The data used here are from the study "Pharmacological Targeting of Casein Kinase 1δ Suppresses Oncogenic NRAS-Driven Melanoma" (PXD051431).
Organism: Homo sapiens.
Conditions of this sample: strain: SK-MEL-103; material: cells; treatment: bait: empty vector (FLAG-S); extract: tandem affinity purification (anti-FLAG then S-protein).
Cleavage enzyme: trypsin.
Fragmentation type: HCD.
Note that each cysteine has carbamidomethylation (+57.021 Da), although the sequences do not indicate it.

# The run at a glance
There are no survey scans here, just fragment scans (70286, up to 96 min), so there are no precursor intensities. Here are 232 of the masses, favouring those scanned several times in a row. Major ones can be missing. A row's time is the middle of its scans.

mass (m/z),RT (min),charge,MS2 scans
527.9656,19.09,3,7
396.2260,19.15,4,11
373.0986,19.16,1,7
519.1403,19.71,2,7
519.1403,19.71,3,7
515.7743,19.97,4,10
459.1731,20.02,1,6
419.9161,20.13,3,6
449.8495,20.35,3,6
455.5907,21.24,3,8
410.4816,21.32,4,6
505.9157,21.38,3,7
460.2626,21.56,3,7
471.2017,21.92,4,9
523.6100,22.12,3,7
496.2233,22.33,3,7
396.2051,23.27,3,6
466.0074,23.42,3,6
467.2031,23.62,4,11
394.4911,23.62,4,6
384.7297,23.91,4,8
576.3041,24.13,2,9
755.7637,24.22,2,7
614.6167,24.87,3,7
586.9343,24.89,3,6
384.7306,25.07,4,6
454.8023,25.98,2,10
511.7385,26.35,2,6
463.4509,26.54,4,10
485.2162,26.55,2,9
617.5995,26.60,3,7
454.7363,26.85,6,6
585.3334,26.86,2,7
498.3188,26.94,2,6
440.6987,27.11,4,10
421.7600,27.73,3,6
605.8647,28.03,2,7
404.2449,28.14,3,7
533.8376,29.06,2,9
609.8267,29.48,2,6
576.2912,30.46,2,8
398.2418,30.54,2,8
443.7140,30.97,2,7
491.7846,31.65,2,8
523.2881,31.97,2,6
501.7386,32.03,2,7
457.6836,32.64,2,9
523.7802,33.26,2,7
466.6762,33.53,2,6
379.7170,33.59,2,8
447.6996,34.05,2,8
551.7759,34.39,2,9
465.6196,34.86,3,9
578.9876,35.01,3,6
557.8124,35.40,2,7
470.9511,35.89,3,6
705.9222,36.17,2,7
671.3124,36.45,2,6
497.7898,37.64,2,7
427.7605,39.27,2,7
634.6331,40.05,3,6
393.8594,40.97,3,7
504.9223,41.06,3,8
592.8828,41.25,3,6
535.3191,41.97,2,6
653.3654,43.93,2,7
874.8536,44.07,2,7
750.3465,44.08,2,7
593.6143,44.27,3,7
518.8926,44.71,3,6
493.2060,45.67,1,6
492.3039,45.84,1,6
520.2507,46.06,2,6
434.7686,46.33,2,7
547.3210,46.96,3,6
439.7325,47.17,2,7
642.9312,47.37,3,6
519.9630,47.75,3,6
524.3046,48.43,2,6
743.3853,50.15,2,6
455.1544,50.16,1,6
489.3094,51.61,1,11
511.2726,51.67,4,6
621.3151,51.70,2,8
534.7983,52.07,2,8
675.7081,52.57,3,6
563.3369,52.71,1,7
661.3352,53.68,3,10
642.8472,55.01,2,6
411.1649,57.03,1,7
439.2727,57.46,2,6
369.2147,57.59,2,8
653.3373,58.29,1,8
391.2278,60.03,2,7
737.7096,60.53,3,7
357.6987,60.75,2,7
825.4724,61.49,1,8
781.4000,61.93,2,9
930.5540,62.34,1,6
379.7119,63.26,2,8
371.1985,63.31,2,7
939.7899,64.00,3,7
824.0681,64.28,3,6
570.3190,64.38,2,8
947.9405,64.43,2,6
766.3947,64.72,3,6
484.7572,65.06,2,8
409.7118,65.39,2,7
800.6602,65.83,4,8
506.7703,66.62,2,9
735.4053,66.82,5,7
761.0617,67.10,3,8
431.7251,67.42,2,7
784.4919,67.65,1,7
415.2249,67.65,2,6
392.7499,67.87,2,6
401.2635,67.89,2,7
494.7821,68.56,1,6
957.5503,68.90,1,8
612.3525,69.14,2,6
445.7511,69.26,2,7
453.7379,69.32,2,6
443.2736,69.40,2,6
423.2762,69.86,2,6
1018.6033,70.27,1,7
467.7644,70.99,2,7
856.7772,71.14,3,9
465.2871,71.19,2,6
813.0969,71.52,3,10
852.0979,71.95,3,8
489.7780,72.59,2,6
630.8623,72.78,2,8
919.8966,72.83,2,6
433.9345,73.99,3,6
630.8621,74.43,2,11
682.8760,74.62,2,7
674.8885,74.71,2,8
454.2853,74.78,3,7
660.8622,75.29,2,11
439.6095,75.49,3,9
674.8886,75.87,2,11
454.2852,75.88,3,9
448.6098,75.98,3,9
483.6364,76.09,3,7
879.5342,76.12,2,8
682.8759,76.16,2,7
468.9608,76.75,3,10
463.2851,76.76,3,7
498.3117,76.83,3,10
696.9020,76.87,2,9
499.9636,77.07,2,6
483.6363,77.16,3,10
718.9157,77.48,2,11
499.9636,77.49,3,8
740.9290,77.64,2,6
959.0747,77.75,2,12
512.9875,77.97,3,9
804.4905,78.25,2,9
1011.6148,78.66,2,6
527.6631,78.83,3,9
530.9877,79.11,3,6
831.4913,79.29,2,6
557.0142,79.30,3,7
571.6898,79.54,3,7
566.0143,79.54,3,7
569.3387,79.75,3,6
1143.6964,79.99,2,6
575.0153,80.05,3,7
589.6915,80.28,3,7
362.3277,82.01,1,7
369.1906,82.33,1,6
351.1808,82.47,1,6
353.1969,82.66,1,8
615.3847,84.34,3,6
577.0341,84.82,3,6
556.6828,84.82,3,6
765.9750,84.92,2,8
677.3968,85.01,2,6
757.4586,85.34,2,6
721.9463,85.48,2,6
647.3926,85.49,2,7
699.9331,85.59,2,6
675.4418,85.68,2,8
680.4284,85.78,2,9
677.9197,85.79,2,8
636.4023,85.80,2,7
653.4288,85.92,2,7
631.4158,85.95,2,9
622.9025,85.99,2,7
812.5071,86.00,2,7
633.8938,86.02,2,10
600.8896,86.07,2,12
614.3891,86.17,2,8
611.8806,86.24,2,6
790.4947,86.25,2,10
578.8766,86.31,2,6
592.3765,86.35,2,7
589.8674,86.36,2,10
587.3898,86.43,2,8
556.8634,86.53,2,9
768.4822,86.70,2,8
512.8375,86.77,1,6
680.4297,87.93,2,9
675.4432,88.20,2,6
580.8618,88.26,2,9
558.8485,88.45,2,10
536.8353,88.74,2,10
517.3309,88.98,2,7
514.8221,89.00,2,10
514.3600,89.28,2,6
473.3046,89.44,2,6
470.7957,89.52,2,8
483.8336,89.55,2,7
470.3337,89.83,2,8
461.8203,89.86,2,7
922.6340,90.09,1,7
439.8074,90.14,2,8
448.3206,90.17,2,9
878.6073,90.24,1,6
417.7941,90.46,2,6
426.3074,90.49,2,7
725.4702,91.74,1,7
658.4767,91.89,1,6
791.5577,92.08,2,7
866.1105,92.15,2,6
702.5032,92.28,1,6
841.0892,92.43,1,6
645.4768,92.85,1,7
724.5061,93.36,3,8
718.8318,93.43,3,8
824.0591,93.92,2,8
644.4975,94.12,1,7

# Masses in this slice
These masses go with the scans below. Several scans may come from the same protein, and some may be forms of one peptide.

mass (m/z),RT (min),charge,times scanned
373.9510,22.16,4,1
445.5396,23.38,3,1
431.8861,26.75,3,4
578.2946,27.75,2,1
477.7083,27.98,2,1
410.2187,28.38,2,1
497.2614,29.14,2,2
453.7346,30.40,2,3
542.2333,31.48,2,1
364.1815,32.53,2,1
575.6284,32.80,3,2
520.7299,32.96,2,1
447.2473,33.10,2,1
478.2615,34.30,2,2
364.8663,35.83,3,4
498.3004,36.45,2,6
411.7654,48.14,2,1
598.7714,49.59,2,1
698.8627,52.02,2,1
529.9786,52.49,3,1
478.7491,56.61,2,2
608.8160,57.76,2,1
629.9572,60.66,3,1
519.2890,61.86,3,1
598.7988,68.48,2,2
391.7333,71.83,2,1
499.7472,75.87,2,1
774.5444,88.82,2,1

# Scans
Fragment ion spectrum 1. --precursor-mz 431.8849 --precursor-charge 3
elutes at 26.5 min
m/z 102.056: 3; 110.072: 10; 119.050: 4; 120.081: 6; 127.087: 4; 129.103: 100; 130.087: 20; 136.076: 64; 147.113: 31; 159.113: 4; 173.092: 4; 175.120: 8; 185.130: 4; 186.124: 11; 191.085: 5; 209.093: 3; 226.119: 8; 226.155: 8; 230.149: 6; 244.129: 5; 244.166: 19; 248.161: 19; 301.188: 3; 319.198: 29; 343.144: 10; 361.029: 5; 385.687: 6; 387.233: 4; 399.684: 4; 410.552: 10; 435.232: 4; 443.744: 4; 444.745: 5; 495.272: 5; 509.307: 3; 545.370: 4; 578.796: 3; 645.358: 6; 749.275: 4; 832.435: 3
Proposed sequence: M(ox)ADKDGDLIATK [probable]
Source protein: Calumenin (CALU, O43852)
What each peak is: 129.103 y1-H2O | 130.087 y1-NH3 | 147.113 y1 | 191.085 a2 | 230.149 y2-H2O | 248.161 y2 | 301.188 y3-H2O | 319.198 y3 | 410.552 p-CH4SO(3+) | 545.370 y5 | 749.275 b7 | 832.435 y8

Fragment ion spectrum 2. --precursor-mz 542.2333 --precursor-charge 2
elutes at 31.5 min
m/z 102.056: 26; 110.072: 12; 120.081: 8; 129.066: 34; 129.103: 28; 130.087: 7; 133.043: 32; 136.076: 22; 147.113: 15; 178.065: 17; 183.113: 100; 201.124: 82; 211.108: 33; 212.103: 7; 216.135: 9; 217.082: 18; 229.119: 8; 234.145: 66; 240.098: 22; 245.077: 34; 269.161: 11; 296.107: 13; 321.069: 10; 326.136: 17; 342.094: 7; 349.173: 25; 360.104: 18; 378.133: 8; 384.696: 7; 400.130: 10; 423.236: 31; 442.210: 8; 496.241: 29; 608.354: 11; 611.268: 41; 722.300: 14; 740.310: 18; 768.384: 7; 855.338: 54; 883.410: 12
Proposed sequence: EVDEDFDSK [secure]
Source protein: EF-hand domain-containing protein D2 (EFHD2, Q96C19)
What each peak is: 102.056 a1 | 120.081 Imm-F | 129.103 y1-H2O | 130.087 y1-NH3 | 147.113 y1 | 201.124 a2 | 211.108 b2-H2O | 216.135 y2-H2O | 217.082 int. DE-CO | 229.119 b2 | 234.145 y2 | 245.077 int. DE | 326.136 b3-H2O | 342.094 int. DED-H2O | 349.173 y3 | 360.104 int. DED | 378.133 int. DFD | 496.241 y4 | 611.268 y5 | 722.300 y6-H2O | 740.310 y6 | 855.338 y7

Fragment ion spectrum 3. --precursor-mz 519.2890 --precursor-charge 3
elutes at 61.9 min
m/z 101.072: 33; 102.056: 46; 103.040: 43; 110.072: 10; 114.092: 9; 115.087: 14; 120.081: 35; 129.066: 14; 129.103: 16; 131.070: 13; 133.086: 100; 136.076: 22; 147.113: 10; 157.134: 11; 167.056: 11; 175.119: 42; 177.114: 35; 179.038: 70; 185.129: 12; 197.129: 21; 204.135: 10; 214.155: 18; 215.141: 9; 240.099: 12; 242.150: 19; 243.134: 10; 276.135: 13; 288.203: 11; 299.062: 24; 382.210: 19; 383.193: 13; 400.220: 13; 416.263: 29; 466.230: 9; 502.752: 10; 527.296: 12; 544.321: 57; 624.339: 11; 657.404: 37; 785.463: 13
Proposed sequence: QISALEEQLQQIR [secure]
Source protein: Keratin, type I cytoskeletal 10 (KRT10, P13645) (or a close relative), a common contaminant
What each peak is: 101.072 a1 | 102.056 Imm-E | 175.119 y1 | 214.155 a2 | 242.150 b2 | 288.203 y2 | 382.210 b4-H2O | 383.193 b4-NH3 | 400.220 b4 | 416.263 y3 | 527.296 y4-NH3 | 544.321 y4 | 624.339 b6-H2O | 657.404 y5 | 785.463 y6

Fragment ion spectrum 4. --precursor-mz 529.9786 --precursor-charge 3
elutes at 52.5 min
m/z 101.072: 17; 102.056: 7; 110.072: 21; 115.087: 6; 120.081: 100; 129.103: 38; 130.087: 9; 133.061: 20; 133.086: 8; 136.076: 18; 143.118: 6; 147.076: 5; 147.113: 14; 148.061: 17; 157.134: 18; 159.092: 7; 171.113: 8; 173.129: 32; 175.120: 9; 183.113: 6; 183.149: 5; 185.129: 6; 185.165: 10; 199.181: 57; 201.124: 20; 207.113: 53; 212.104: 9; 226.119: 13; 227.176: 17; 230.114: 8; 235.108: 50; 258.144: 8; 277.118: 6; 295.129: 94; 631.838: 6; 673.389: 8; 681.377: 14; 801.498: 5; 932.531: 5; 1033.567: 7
Proposed sequence: LIVTQTMKGLDIQK [secure]
Source protein: Beta-lactoglobulin (LGB, P02754, Bos taurus), a common contaminant
What each peak is: 101.072 Imm-Q | 129.103 y1-H2O | 130.087 y1-NH3 | 147.113 y1 | 199.181 a2 | 227.176 b2 | 258.144 y2-NH3 | 631.838 y11(2+) | 673.389 y6 | 681.377 y12(2+) | 801.498 y7 | 932.531 y8 | 1033.567 y9

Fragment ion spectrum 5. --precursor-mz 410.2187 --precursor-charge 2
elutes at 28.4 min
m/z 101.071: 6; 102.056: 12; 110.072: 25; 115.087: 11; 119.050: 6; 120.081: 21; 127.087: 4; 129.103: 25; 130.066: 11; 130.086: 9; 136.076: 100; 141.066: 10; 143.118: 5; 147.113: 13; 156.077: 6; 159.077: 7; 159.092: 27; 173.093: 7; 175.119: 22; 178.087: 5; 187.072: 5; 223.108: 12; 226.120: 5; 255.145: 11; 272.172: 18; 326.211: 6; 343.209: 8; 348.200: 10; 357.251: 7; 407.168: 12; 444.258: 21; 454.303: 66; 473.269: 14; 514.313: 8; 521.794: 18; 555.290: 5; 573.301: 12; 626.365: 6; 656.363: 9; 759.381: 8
Proposed sequence: YSDPPLK [probable]
Source protein: Heterogeneous nuclear ribonucleoprotein F (HNRNPF, P52597)
What each peak is: 129.103 y1-H2O | 130.086 y1-NH3 | 136.076 Imm-Y | 147.113 y1 | 223.108 a2 | 357.251 y3 | 454.303 y4 | 656.363 y6

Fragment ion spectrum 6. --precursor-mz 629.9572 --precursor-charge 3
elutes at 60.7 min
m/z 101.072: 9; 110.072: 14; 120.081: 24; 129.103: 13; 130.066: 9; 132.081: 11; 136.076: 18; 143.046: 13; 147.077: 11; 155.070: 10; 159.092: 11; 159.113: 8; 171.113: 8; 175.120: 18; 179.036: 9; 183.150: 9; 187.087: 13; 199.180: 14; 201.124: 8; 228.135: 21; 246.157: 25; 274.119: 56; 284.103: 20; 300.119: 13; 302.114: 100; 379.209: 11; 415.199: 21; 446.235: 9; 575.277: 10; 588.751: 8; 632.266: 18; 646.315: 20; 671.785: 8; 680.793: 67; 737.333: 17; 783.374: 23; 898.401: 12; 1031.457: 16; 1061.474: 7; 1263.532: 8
Proposed sequence: DWILPSDYDHAEAEAR [secure]
Source protein: Calumenin (CALU, O43852)
What each peak is: 110.072 Imm-H | 136.076 Imm-Y | 159.092 Imm-W | 175.120 y1 | 246.157 y2 | 274.119 a2 | 284.103 b2-H2O | 300.119 int. PSD | 302.114 b2 | 415.199 b3 | 446.235 y4 | 575.277 y5 | 588.751 y10(2+) | 632.266 y11(2+) | 646.315 y6 | 671.785 y12-H2O(2+) | 680.793 y12(2+) | 737.333 y13(2+) | 783.374 y7 | 898.401 y8 | 1061.474 y9 | 1263.532 y11

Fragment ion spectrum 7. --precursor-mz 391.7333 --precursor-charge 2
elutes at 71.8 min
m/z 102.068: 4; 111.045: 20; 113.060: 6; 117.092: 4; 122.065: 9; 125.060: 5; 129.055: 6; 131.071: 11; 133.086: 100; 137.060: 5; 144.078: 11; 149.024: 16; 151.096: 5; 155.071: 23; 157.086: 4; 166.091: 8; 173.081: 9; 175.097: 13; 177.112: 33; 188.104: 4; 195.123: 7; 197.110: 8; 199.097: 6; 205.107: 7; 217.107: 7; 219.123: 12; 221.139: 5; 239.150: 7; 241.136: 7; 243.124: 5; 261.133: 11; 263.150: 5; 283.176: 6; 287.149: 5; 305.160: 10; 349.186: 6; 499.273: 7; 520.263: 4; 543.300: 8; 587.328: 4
Proposed sequence: no reliable match

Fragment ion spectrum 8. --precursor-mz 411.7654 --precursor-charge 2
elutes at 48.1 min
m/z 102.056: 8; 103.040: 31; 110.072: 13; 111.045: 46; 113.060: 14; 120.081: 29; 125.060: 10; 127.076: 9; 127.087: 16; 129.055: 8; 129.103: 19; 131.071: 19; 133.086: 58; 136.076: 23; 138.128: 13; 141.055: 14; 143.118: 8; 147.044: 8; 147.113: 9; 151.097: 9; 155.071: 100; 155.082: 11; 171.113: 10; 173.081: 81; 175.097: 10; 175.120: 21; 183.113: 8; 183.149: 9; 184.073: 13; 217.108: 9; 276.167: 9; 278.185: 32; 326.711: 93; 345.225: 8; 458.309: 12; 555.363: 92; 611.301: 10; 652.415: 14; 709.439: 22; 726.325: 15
Proposed sequence: LGPPLLGR [secure]
Source protein: Monocarboxylate transporter 1 (SLC16A1, P53985)
What each peak is: 143.118 a2 | 171.113 b2 | 175.120 y1 | 278.185 y5(2+) | 326.711 y6(2+) | 345.225 y3 | 458.309 y4 | 555.363 y5 | 652.415 y6 | 709.439 y7

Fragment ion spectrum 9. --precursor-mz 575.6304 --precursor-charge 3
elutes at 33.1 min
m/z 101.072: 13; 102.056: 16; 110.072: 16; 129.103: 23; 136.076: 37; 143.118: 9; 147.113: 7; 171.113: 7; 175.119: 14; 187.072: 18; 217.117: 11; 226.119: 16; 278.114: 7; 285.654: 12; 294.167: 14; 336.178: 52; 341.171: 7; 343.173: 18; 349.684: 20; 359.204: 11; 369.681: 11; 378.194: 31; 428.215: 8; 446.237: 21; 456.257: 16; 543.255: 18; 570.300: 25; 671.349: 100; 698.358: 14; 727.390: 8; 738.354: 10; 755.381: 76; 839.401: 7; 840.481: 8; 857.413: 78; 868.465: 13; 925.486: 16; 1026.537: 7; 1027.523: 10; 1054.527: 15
Proposed sequence: RADLNQGIGEPQSPSR [secure]
Source protein: EF-hand domain-containing protein D2 (EFHD2, Q96C19)
What each peak is: 101.072 Imm-Q | 102.056 Imm-E | 143.118 int. GI-CO | 171.113 int. GI | 175.119 y1 | 187.072 int. AD | 226.119 int. PQ | 285.654 b5(2+) | 336.178 y6(2+) | 341.171 b6-NH3(2+) | 343.173 b3 | 349.684 b6(2+) | 359.204 y3 | 369.681 b7-NH3(2+) | 378.194 b7(2+) | 446.237 y4 | 456.257 b4 | 570.300 b5 | 671.349 y6 | 698.358 b6 | 727.390 a7 | 738.354 b7-NH3 | 755.381 b7 | 839.401 y8-H2O | 857.413 y8 | 868.465 b8 | 925.486 b9 | 1026.537 a10 | 1027.523 y10 | 1054.527 b10

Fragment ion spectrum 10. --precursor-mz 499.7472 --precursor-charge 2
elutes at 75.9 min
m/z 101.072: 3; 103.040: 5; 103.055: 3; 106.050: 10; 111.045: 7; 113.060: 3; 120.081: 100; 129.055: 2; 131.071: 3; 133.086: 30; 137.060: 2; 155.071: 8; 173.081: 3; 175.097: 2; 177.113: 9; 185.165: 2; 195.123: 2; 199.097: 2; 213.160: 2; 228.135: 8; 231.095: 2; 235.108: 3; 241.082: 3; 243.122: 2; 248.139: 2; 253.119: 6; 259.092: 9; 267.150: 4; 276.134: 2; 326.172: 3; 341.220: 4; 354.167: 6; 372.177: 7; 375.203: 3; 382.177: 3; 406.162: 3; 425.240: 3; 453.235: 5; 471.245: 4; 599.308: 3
Proposed sequence: EEIVQFFS [secure]
Source protein: Heterogeneous nuclear ribonucleoprotein F (HNRNPF, P52597) (or a close relative)
What each peak is: 101.072 Imm-Q | 106.050 y1 | 120.081 Imm-F | 185.165 int. IV-CO | 213.160 int. IV | 228.135 int. VQ | 231.095 a2 | 235.108 y2-H2O | 241.082 b2-H2O | 248.139 int. QF-CO | 253.119 y2 | 259.092 b2 | 276.134 int. QF | 341.220 int. IVQ | 354.167 b3-H2O | 372.177 b3 | 375.203 int. VQF | 382.177 y3-H2O | 453.235 b4-H2O | 471.245 b4 | 599.308 b5

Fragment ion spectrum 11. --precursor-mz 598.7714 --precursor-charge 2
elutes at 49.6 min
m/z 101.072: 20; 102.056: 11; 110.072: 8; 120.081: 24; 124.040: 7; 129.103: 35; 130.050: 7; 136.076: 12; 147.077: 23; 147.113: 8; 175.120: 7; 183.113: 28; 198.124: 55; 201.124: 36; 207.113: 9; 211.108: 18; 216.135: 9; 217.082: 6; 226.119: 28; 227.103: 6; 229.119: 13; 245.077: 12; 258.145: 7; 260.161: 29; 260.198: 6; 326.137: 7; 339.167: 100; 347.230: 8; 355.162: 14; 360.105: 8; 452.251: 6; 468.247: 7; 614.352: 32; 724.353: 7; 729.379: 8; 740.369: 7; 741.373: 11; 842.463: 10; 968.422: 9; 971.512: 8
Against scan 2, this peptide measures about 113.08 Da heavier. Shared peaks include that scan's b2. Moved by the same mass: scan 2's y1 to 260.198 (y2 here), y2 to 347.230 (y3 here), y5 to 724.353 (y6 here), y7 to 968.422 (y8 here).
Proposed sequence: EVDEDFDSKL [favoured]
Source protein: EF-hand domain-containing protein D2 (EFHD2, Q96C19), if the peptide is right
What each peak is: 102.056 a1 | 120.081 Imm-F | 201.124 a2 | 211.108 b2-H2O | 229.119 b2 | 260.198 y2 | 326.137 b3-H2O | 347.230 y3 | 360.105 int. DED | 724.353 y6 | 968.422 y8

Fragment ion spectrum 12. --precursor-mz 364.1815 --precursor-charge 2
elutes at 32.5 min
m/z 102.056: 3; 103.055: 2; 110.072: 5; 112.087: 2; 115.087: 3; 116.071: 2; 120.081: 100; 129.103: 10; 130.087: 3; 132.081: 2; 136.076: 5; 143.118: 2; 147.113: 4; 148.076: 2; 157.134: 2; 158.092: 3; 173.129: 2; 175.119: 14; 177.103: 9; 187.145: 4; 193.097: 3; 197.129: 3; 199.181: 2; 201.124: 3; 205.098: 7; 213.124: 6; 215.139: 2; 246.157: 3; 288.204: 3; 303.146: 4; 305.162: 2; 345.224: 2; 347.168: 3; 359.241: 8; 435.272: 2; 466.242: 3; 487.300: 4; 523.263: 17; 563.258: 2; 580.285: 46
Proposed sequence: FGGGSFR [probable]
Source protein: Keratin, type I cytoskeletal 10 (KRT10, P13645) (or a close relative), a common contaminant
What each peak is: 112.087 Imm-R-NH3 | 120.081 Imm-F | 158.092 y1-NH3 | 175.119 y1 | 177.103 a2 | 205.098 b2 | 305.162 y2-NH3 | 466.242 y4 | 523.263 y5 | 563.258 y6-NH3 | 580.285 y6

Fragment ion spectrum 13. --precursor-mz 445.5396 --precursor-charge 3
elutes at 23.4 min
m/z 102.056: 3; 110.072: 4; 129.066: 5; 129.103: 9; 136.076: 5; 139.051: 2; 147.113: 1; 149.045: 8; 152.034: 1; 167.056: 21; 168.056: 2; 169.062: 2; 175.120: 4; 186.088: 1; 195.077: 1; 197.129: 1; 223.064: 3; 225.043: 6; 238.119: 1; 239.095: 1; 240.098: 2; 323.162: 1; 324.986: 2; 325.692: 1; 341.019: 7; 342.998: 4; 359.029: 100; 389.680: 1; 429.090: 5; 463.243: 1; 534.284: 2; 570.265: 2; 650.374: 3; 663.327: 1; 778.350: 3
Proposed sequence: GQEEIDEACKR [probable]
Source protein: ATP-dependent RNA helicase DHX15 (DHX15, O43143)
What each peak is: 102.056 Imm-E | 169.062 b2-NH3 | 175.120 y1 | 186.088 b2 | 323.162 y5-H2O(2+) | 389.680 y6(2+) | 463.243 y3 | 534.284 y4 | 663.327 y5 | 778.350 y6

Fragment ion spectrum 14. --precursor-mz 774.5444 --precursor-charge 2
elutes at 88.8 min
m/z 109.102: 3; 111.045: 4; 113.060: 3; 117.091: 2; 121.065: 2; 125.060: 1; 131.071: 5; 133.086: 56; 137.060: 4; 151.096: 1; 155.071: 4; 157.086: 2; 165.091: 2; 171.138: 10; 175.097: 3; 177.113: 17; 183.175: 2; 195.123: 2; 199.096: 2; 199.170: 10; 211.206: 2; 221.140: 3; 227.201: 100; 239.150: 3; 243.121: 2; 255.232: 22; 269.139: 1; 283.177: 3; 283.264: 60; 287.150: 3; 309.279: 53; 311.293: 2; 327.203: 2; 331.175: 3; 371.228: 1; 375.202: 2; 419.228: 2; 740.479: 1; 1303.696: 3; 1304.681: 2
Proposed sequence: not identified

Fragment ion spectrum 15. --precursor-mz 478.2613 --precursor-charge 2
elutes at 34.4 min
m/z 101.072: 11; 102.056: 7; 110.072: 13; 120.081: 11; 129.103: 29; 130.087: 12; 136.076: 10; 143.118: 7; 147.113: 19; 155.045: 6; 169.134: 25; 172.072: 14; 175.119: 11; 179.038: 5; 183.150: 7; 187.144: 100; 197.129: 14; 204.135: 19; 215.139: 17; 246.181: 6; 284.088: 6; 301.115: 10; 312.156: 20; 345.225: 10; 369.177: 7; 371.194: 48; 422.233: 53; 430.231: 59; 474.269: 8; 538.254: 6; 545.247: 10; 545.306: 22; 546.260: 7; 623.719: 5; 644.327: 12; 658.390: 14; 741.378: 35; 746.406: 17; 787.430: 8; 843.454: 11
Proposed sequence: TLPVDPEGK [secure]
Source protein: Heterogeneous nuclear ribonucleoprotein F (HNRNPF, P52597)
What each peak is: 102.056 Imm-E | 129.103 y1-H2O | 130.087 y1-NH3 | 147.113 y1 | 187.144 a2 | 197.129 b2-H2O | 204.135 y2 | 215.139 b2 | 312.156 int. PVD | 371.194 y7(2+) | 430.231 y4 | 538.254 int. PVDPE | 644.327 y6 | 741.378 y7

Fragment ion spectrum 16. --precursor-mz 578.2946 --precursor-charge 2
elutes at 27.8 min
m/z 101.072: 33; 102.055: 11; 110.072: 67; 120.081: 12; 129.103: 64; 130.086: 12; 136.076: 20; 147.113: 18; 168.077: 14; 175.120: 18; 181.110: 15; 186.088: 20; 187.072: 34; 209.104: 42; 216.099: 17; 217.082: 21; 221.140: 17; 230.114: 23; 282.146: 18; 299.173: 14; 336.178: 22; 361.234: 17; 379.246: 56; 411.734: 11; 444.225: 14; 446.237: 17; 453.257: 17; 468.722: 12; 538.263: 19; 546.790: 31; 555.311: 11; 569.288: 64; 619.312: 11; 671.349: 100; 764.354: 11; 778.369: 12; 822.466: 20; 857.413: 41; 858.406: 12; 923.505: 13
Relative to scan 9, the neutral mass is about 569.29 Da lighter. The peaks in common include scan 9's y1, y4, y6, y6(2+) and y8. Moved by the same mass: scan 9's b7 to 186.088 (b2 here), b8 to 299.173 (b3 here).
Proposed sequence: QGIGEPQSPSR [secure]
Source protein: EF-hand domain-containing protein D2 (EFHD2, Q96C19)
What each peak is: 101.072 a1 | 102.055 Imm-E | 168.077 b2-H2O | 175.120 y1 | 186.088 b2 | 282.146 b3-NH3 | 299.173 b3 | 336.178 y6(2+) | 446.237 y4 | 569.288 p-H2O(2+) | 671.349 y6 | 857.413 y8

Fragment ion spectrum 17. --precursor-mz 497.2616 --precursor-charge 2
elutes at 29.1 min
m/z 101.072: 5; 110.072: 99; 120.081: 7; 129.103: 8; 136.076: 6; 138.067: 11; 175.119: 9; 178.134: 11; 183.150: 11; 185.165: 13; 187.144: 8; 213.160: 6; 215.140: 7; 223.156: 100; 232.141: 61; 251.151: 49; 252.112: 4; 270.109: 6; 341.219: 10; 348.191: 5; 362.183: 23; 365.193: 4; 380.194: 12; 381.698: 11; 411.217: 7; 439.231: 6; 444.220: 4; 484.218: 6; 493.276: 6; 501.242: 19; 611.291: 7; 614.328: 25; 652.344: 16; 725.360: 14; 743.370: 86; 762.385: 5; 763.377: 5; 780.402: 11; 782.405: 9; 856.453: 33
Proposed sequence: HIEIGPDGR [secure]
Source protein: Heterogeneous nuclear ribonucleoprotein F (HNRNPF, P52597) (or a close relative)
What each peak is: 110.072 Imm-H | 175.119 y1 | 223.156 a2 | 232.141 y2 | 251.151 b2 | 270.109 int. GPD | 362.183 b3-H2O | 380.194 b3 | 444.220 y4 | 484.218 y5-NH3 | 493.276 b4 | 501.242 y5 | 614.328 y6 | 725.360 y7-H2O | 743.370 y7 | 762.385 b7 | 856.453 y8

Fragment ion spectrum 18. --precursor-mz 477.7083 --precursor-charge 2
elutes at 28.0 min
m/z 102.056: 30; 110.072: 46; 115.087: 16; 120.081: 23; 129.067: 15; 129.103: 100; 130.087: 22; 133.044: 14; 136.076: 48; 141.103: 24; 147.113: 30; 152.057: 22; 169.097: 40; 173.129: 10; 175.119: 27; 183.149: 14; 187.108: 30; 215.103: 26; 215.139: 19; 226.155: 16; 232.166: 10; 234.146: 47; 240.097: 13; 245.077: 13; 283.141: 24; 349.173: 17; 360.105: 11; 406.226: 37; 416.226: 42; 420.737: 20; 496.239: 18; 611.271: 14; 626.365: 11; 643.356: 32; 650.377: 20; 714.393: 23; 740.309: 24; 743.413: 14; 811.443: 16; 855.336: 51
Relative to scan 2, the neutral mass is about 129.05 Da lighter. Recurring here: that scan's y1, y2, y3, y4, y5, y6 and y7.
Proposed sequence: VDEDFDSK [secure]
Source protein: EF-hand domain-containing protein D2 (EFHD2, Q96C19)
What each peak is: 102.056 Imm-E | 120.081 Imm-F | 129.103 y1-H2O | 130.087 y1-NH3 | 147.113 y1 | 187.108 a2 | 215.103 b2 | 234.146 y2 | 349.173 y3 | 360.105 int. DED | 496.239 y4 | 611.271 y5 | 740.309 y6 | 855.336 y7

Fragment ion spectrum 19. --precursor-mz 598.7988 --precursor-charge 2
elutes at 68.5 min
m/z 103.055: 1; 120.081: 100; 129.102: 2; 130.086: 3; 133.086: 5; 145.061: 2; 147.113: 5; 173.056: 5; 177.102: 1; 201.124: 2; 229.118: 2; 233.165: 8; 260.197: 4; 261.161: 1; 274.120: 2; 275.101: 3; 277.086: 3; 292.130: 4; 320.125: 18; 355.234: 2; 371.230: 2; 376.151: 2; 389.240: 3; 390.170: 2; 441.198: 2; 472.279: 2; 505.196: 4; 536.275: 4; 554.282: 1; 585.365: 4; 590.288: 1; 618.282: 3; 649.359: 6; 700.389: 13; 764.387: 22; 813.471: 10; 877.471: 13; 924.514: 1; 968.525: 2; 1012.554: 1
Proposed sequence: DGFIDLM(ox)ELK [secure]
Source protein: EF-hand domain-containing protein D2 (EFHD2, Q96C19) (or a close relative)
What each peak is: 120.081 Imm-F | 129.102 y1-H2O | 130.086 y1-NH3 | 145.061 a2 | 147.113 y1 | 173.056 b2 | 201.124 int. ID-CO | 229.118 int. ID | 233.165 int. FI-CO | 260.197 y2 | 261.161 int. FI | 277.086 int. M(ox)E | 292.130 a3 | 320.125 b3 | 371.230 y3-H2O | 389.240 y3 | 390.170 int. LM(ox)E | 472.279 y4-CH4SO | 505.196 int. DLM(ox)E | 536.275 y4 | 585.365 y5-CH4SO | 590.288 p-NH3(2+) | 649.359 y5 | 700.389 y6-CH4SO | 764.387 y6 | 813.471 y7-CH4SO | 877.471 y7

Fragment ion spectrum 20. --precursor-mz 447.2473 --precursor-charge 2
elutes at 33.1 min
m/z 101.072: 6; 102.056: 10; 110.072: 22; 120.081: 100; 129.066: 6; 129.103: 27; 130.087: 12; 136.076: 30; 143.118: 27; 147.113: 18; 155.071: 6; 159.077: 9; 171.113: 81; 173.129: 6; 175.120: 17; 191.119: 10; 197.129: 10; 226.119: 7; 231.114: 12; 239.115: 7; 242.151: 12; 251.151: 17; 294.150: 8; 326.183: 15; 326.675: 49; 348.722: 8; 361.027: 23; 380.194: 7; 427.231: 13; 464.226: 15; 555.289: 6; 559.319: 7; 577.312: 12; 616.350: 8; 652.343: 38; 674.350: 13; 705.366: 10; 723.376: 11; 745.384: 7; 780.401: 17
Proposed sequence: LGAPQTHLG [secure]
Source protein: EF-hand domain-containing protein D2 (EFHD2, Q96C19) (or a close relative)
What each peak is: 101.072 Imm-Q | 110.072 Imm-H | 129.066 int. GA | 143.118 a2 | 171.113 b2 | 226.119 int. PQ | 239.115 int. TH | 242.151 b3 | 251.151 int. HL | 326.183 y3 | 326.675 y6(2+) | 427.231 y4 | 464.226 int. PQTH | 555.289 y5 | 577.312 int. PQTHL | 652.343 y6 | 705.366 b7 | 723.376 y7 | 780.401 y8

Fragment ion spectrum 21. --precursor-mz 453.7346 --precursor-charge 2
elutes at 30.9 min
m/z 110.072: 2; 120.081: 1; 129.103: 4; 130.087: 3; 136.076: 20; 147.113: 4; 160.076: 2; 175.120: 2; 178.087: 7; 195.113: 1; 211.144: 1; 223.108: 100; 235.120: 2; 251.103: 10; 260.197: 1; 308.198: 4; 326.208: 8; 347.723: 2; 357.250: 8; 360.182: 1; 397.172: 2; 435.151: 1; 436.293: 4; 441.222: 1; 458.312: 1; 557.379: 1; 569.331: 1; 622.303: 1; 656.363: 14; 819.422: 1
Against scan 5, the neutral mass is about 87.03 Da heavier. Shared peaks include that scan's y1, y3 and y6.
Proposed sequence: SYSDPPLK [secure]
Source protein: Heterogeneous nuclear ribonucleoprotein F (HNRNPF, P52597)
What each peak is: 129.103 y1-H2O | 130.087 y1-NH3 | 136.076 Imm-Y | 147.113 y1 | 195.113 int. PP | 211.144 int. PL | 223.108 a2 | 251.103 b2 | 260.197 y2 | 308.198 int. PPL | 357.250 y3 | 397.172 int. SDPP | 435.151 b4-H2O | 436.293 y4-H2O | 569.331 y5 | 656.363 y6 | 819.422 y7

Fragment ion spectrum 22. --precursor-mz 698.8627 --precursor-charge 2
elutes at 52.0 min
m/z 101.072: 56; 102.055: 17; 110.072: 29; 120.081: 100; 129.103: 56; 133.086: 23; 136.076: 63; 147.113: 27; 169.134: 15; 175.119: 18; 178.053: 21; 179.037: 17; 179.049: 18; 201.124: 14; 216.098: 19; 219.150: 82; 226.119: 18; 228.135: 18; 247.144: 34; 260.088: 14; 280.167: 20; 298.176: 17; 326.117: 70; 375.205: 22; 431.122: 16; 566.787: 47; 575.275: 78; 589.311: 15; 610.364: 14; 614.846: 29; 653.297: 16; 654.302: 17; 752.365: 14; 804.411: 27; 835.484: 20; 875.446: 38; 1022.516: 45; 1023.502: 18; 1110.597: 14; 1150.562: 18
Proposed sequence: FVQFASQEIAEK [uncertain]; FVQFASQELAEK [uncertain]
Source protein: Heterogeneous nuclear ribonucleoprotein F (HNRNPF, P52597) (or a close relative)
What each peak is for the first candidate: 101.072 Imm-Q | 102.055 Imm-E | 120.081 Imm-F | 129.103 y1-H2O | 147.113 y1 | 219.150 a2 | 247.144 b2 | 375.205 b3 | 566.787 y10-H2O(2+) | 804.411 y7 | 875.446 y8 | 1022.516 y9 | 1150.562 y10

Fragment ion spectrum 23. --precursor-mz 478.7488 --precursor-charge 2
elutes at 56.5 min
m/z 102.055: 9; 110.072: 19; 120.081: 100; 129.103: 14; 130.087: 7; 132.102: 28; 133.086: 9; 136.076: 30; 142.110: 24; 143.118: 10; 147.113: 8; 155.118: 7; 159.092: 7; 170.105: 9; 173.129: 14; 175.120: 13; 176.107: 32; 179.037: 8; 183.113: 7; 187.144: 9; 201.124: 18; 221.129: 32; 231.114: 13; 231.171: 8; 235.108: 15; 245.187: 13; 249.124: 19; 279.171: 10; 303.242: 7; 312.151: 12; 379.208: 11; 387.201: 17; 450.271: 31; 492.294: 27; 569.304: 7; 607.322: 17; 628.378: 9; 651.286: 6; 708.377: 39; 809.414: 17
Proposed sequence: FTTDLFGR [secure]
Source protein: Heterogeneous nuclear ribonucleoprotein F (HNRNPF, P52597)
What each peak is: 120.081 Imm-F | 175.120 y1 | 221.129 a2 | 231.114 b2-H2O | 249.124 b2 | 379.208 y3 | 492.294 y4 | 607.322 y5 | 708.377 y6 | 809.414 y7

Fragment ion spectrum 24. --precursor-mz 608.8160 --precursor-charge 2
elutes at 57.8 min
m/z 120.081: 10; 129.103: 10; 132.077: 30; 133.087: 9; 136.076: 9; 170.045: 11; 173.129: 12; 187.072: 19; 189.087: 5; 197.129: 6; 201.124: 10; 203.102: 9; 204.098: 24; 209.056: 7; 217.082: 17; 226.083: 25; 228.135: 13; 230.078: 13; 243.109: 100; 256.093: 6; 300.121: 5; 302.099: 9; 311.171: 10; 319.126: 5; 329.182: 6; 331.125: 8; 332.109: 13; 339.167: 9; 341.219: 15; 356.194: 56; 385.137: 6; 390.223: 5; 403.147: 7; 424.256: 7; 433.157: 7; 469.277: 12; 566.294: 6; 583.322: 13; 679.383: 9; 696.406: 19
Proposed sequence: NQILNLTTDNA [secure]
Source protein: Keratin, type I cytoskeletal 10 (KRT10, P13645) (or a close relative), a common contaminant
What each peak is: 187.072 y2-NH3 | 189.087 int. TD-CO | 203.102 int. TT | 204.098 y2 | 217.082 int. TD | 226.083 b2-NH3 | 228.135 int. LN | 230.078 int. DN | 243.109 b2 | 302.099 y3-NH3 | 311.171 int. NLT-H2O | 319.126 y3 | 329.182 int. NLT | 331.125 int. TDN | 339.167 b3-NH3 | 341.219 int. ILN | 356.194 b3 | 403.147 y4-NH3 | 469.277 b4 | 566.294 b5-NH3 | 583.322 b5 | 679.383 b6-NH3 | 696.406 b6

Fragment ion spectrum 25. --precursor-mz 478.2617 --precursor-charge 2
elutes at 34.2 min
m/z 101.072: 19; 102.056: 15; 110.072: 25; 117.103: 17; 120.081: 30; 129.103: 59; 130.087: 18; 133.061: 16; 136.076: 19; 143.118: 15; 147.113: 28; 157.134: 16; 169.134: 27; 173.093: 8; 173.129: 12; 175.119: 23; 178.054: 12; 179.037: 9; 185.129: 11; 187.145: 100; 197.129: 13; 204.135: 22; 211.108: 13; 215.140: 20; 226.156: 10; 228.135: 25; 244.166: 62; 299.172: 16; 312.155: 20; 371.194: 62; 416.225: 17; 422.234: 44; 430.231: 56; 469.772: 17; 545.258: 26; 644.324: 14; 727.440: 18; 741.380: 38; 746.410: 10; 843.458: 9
Same precursor as scan 15 and at about the same time. The peaks in common include scan 15's b2, y1, y2, y4, y6, y7 and y7(2+).
Proposed sequence: TLPVDPEGK [secure]
Source protein: Heterogeneous nuclear ribonucleoprotein F (HNRNPF, P52597)
What each peak is: 102.056 Imm-E | 129.103 y1-H2O | 130.087 y1-NH3 | 147.113 y1 | 187.145 a2 | 197.129 b2-H2O | 204.135 y2 | 215.140 b2 | 312.155 int. PVD | 371.194 y7(2+) | 430.231 y4 | 545.258 y5 | 644.324 y6 | 741.380 y7

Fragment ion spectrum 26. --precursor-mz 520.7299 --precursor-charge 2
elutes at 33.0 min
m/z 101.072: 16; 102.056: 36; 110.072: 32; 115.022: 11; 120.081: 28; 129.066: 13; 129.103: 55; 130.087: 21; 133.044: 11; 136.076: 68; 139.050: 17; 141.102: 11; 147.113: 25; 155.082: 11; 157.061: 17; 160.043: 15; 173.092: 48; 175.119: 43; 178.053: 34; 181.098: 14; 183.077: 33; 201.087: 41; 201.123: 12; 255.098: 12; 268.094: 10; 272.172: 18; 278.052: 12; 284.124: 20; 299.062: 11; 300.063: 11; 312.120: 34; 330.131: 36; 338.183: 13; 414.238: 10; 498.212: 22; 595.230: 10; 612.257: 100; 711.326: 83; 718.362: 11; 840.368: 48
Proposed sequence: no reliable match

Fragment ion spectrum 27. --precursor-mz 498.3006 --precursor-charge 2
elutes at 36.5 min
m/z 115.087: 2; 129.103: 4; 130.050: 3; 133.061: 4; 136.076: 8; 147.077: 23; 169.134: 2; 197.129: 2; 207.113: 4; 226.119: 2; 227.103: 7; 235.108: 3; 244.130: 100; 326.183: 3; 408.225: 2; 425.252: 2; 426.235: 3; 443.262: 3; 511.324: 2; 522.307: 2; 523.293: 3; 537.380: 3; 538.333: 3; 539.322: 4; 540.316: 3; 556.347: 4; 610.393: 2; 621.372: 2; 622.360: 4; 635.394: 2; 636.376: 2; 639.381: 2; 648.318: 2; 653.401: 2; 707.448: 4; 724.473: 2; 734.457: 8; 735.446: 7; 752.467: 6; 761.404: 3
Proposed sequence: DKVLVFFK [secure]
Source protein: Cytoplasmic dynein 2 heavy chain 1 (DYNC2H1, Q8NCM8)
What each peak is: 129.103 y1-H2O | 226.119 b2-H2O | 227.103 b2-NH3 | 244.130 b2 | 425.252 b7(2+) | 522.307 y4-H2O | 523.293 y4-NH3 | 538.333 b5-NH3 | 540.316 y4 | 636.376 y5-NH3 | 653.401 y5 | 735.446 y6-NH3 | 752.467 y6

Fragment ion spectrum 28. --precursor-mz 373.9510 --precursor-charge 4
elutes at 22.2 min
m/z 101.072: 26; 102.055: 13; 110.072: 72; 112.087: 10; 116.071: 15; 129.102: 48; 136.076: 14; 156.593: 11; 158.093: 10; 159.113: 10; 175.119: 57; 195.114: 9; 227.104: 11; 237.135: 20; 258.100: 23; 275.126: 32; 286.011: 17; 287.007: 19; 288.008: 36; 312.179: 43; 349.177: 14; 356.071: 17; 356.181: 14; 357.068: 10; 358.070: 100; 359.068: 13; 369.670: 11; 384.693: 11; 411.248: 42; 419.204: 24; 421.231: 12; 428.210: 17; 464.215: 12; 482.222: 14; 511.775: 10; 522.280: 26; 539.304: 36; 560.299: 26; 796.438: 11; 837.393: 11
Proposed sequence: VHHPPEASVQVHR [secure]
Source protein: Latent-transforming growth factor beta-binding protein 3 (LTBP3, Q9NS15)
What each peak is: 101.072 Imm-Q | 102.055 Imm-E | 110.072 Imm-H | 112.087 Imm-R-NH3 | 156.593 y2(2+) | 158.093 y1-NH3 | 175.119 y1 | 195.114 int. PP | 227.104 int. PE | 237.135 b2 | 275.126 int. HH | 312.179 y2 | 349.177 b6(2+) | 356.181 b3-H2O | 384.693 b7(2+) | 411.248 y3 | 419.204 b8-H2O(2+) | 428.210 b8(2+) | 482.222 int. PPEAS | 511.775 y9(2+) | 522.280 y4-NH3 | 539.304 y4 | 560.299 y10(2+) | 796.438 y7

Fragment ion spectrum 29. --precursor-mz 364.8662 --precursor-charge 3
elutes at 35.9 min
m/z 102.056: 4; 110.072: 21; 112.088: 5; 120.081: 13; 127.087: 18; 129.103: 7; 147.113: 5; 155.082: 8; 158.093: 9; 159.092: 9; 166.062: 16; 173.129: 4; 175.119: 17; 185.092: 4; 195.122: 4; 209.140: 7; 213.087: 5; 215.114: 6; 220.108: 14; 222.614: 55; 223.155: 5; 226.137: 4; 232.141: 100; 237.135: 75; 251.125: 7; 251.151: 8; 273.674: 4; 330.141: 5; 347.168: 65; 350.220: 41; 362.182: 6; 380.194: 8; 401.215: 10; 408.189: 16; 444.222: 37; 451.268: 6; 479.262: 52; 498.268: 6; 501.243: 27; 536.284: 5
Compared with scan 17, this peptide measures about 99.07 Da heavier. Recurring here: scan 17's y1, y2, y4 and y5. Shifted by that mass: that scan's b2 to 350.220 (b3 here), b3 to 479.262 (b4 here).
Proposed sequence: VHIEIGPDGR [secure]
Source protein: Heterogeneous nuclear ribonucleoprotein F (HNRNPF, P52597) (or a close relative)
What each peak is: 102.056 Imm-E | 110.072 Imm-H | 112.088 Imm-R-NH3 | 127.087 int. GP-CO | 155.082 int. GP | 158.093 y1-NH3 | 175.119 y1 | 185.092 int. PD-CO | 209.140 a2 | 213.087 int. PD | 215.114 y2-NH3 | 222.614 y4(2+) | 223.155 int. HI-CO | 232.141 y2 | 237.135 b2 | 251.125 y5(2+) | 251.151 int. HI | 330.141 y3-NH3 | 347.168 y3 | 350.220 b3 | 362.182 int. HIE-H2O | 380.194 int. HIE | 444.222 y4 | 451.268 a4 | 479.262 b4 | 501.243 y5

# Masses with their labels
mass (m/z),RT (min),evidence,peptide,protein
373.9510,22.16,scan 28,VHHPPEASVQVHR,LTBP3
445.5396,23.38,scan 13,GQEEIDEACKR,DHX15
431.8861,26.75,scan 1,M(ox)ADKDGDLIATK,CALU
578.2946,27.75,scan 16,QGIGEPQSPSR,EFHD2
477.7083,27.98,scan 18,VDEDFDSK,EFHD2
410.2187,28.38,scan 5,YSDPPLK,HNRNPF
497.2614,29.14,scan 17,HIEIGPDGR,HNRNPF (or a close relative)
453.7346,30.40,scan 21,SYSDPPLK,HNRNPF
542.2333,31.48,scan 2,EVDEDFDSK,EFHD2
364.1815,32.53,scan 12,FGGGSFR,"KRT10 (or a close relative), a contaminant"
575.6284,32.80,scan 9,RADLNQGIGEPQSPSR,EFHD2
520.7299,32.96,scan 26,unknown,-
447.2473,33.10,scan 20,LGAPQTHLG,EFHD2 (or a close relative)
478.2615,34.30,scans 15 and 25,TLPVDPEGK,HNRNPF
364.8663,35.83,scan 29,VHIEIGPDGR,HNRNPF (or a close relative)
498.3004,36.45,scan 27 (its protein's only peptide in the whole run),DKVLVFFK,DYNC2H1 (rests on one peptide)
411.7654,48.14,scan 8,LGPPLLGR,SLC16A1
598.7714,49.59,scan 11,EVDEDFDSKL (uncertain),"EFHD2, if the peptide is right"
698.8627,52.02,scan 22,FVQFASQEIAEK (I or L uncertain),HNRNPF (or a close relative)
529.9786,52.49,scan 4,LIVTQTMKGLDIQK,"LGB of Bos taurus, a contaminant"
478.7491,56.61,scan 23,FTTDLFGR,HNRNPF
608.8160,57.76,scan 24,NQILNLTTDNA,"KRT10 (or a close relative), a contaminant"
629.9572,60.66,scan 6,DWILPSDYDHAEAEAR,CALU
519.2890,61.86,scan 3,QISALEEQLQQIR,"KRT10 (or a close relative), a contaminant"
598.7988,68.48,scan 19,DGFIDLM(ox)ELK,EFHD2 (or a close relative)
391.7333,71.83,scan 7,unknown,-
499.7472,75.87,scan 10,EEIVQFFS,HNRNPF (or a close relative)
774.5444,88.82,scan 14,unknown,-

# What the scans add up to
- Scans 1 and 6: 2 peptides of Calumenin (CALU, O43852). These scans cover residues 162-173 and 256-271 of its 315 residues.
- Scans 2, 9, 16, 18, 19 and 20: 6 peptides of EF-hand domain-containing protein D2 (EFHD2, Q96C19). These scans cover residues 62-77, 109-118, 124-132 and 139-147 of its 240 residues. 2 of the peptides could also come from a close relative. Scan 11 may belong here too.
- Scans 3, 12 and 24: 3 peptides of Keratin, type I cytoskeletal 10 (KRT10, P13645), a common contaminant. These scans cover residues 80-86, 208-218 and 410-422 of its 584 residues.
- Scans 5, 10, 15, 17, 21, 22, 23, 25 and 29: 8 peptides of Heterogeneous nuclear ribonucleoprotein F (HNRNPF, P52597). These scans cover residues 125-132, 142-150, 156-167, 193-200, 255-262 and 317-326 of its 415 residues. 4 of the peptides could also come from a close relative.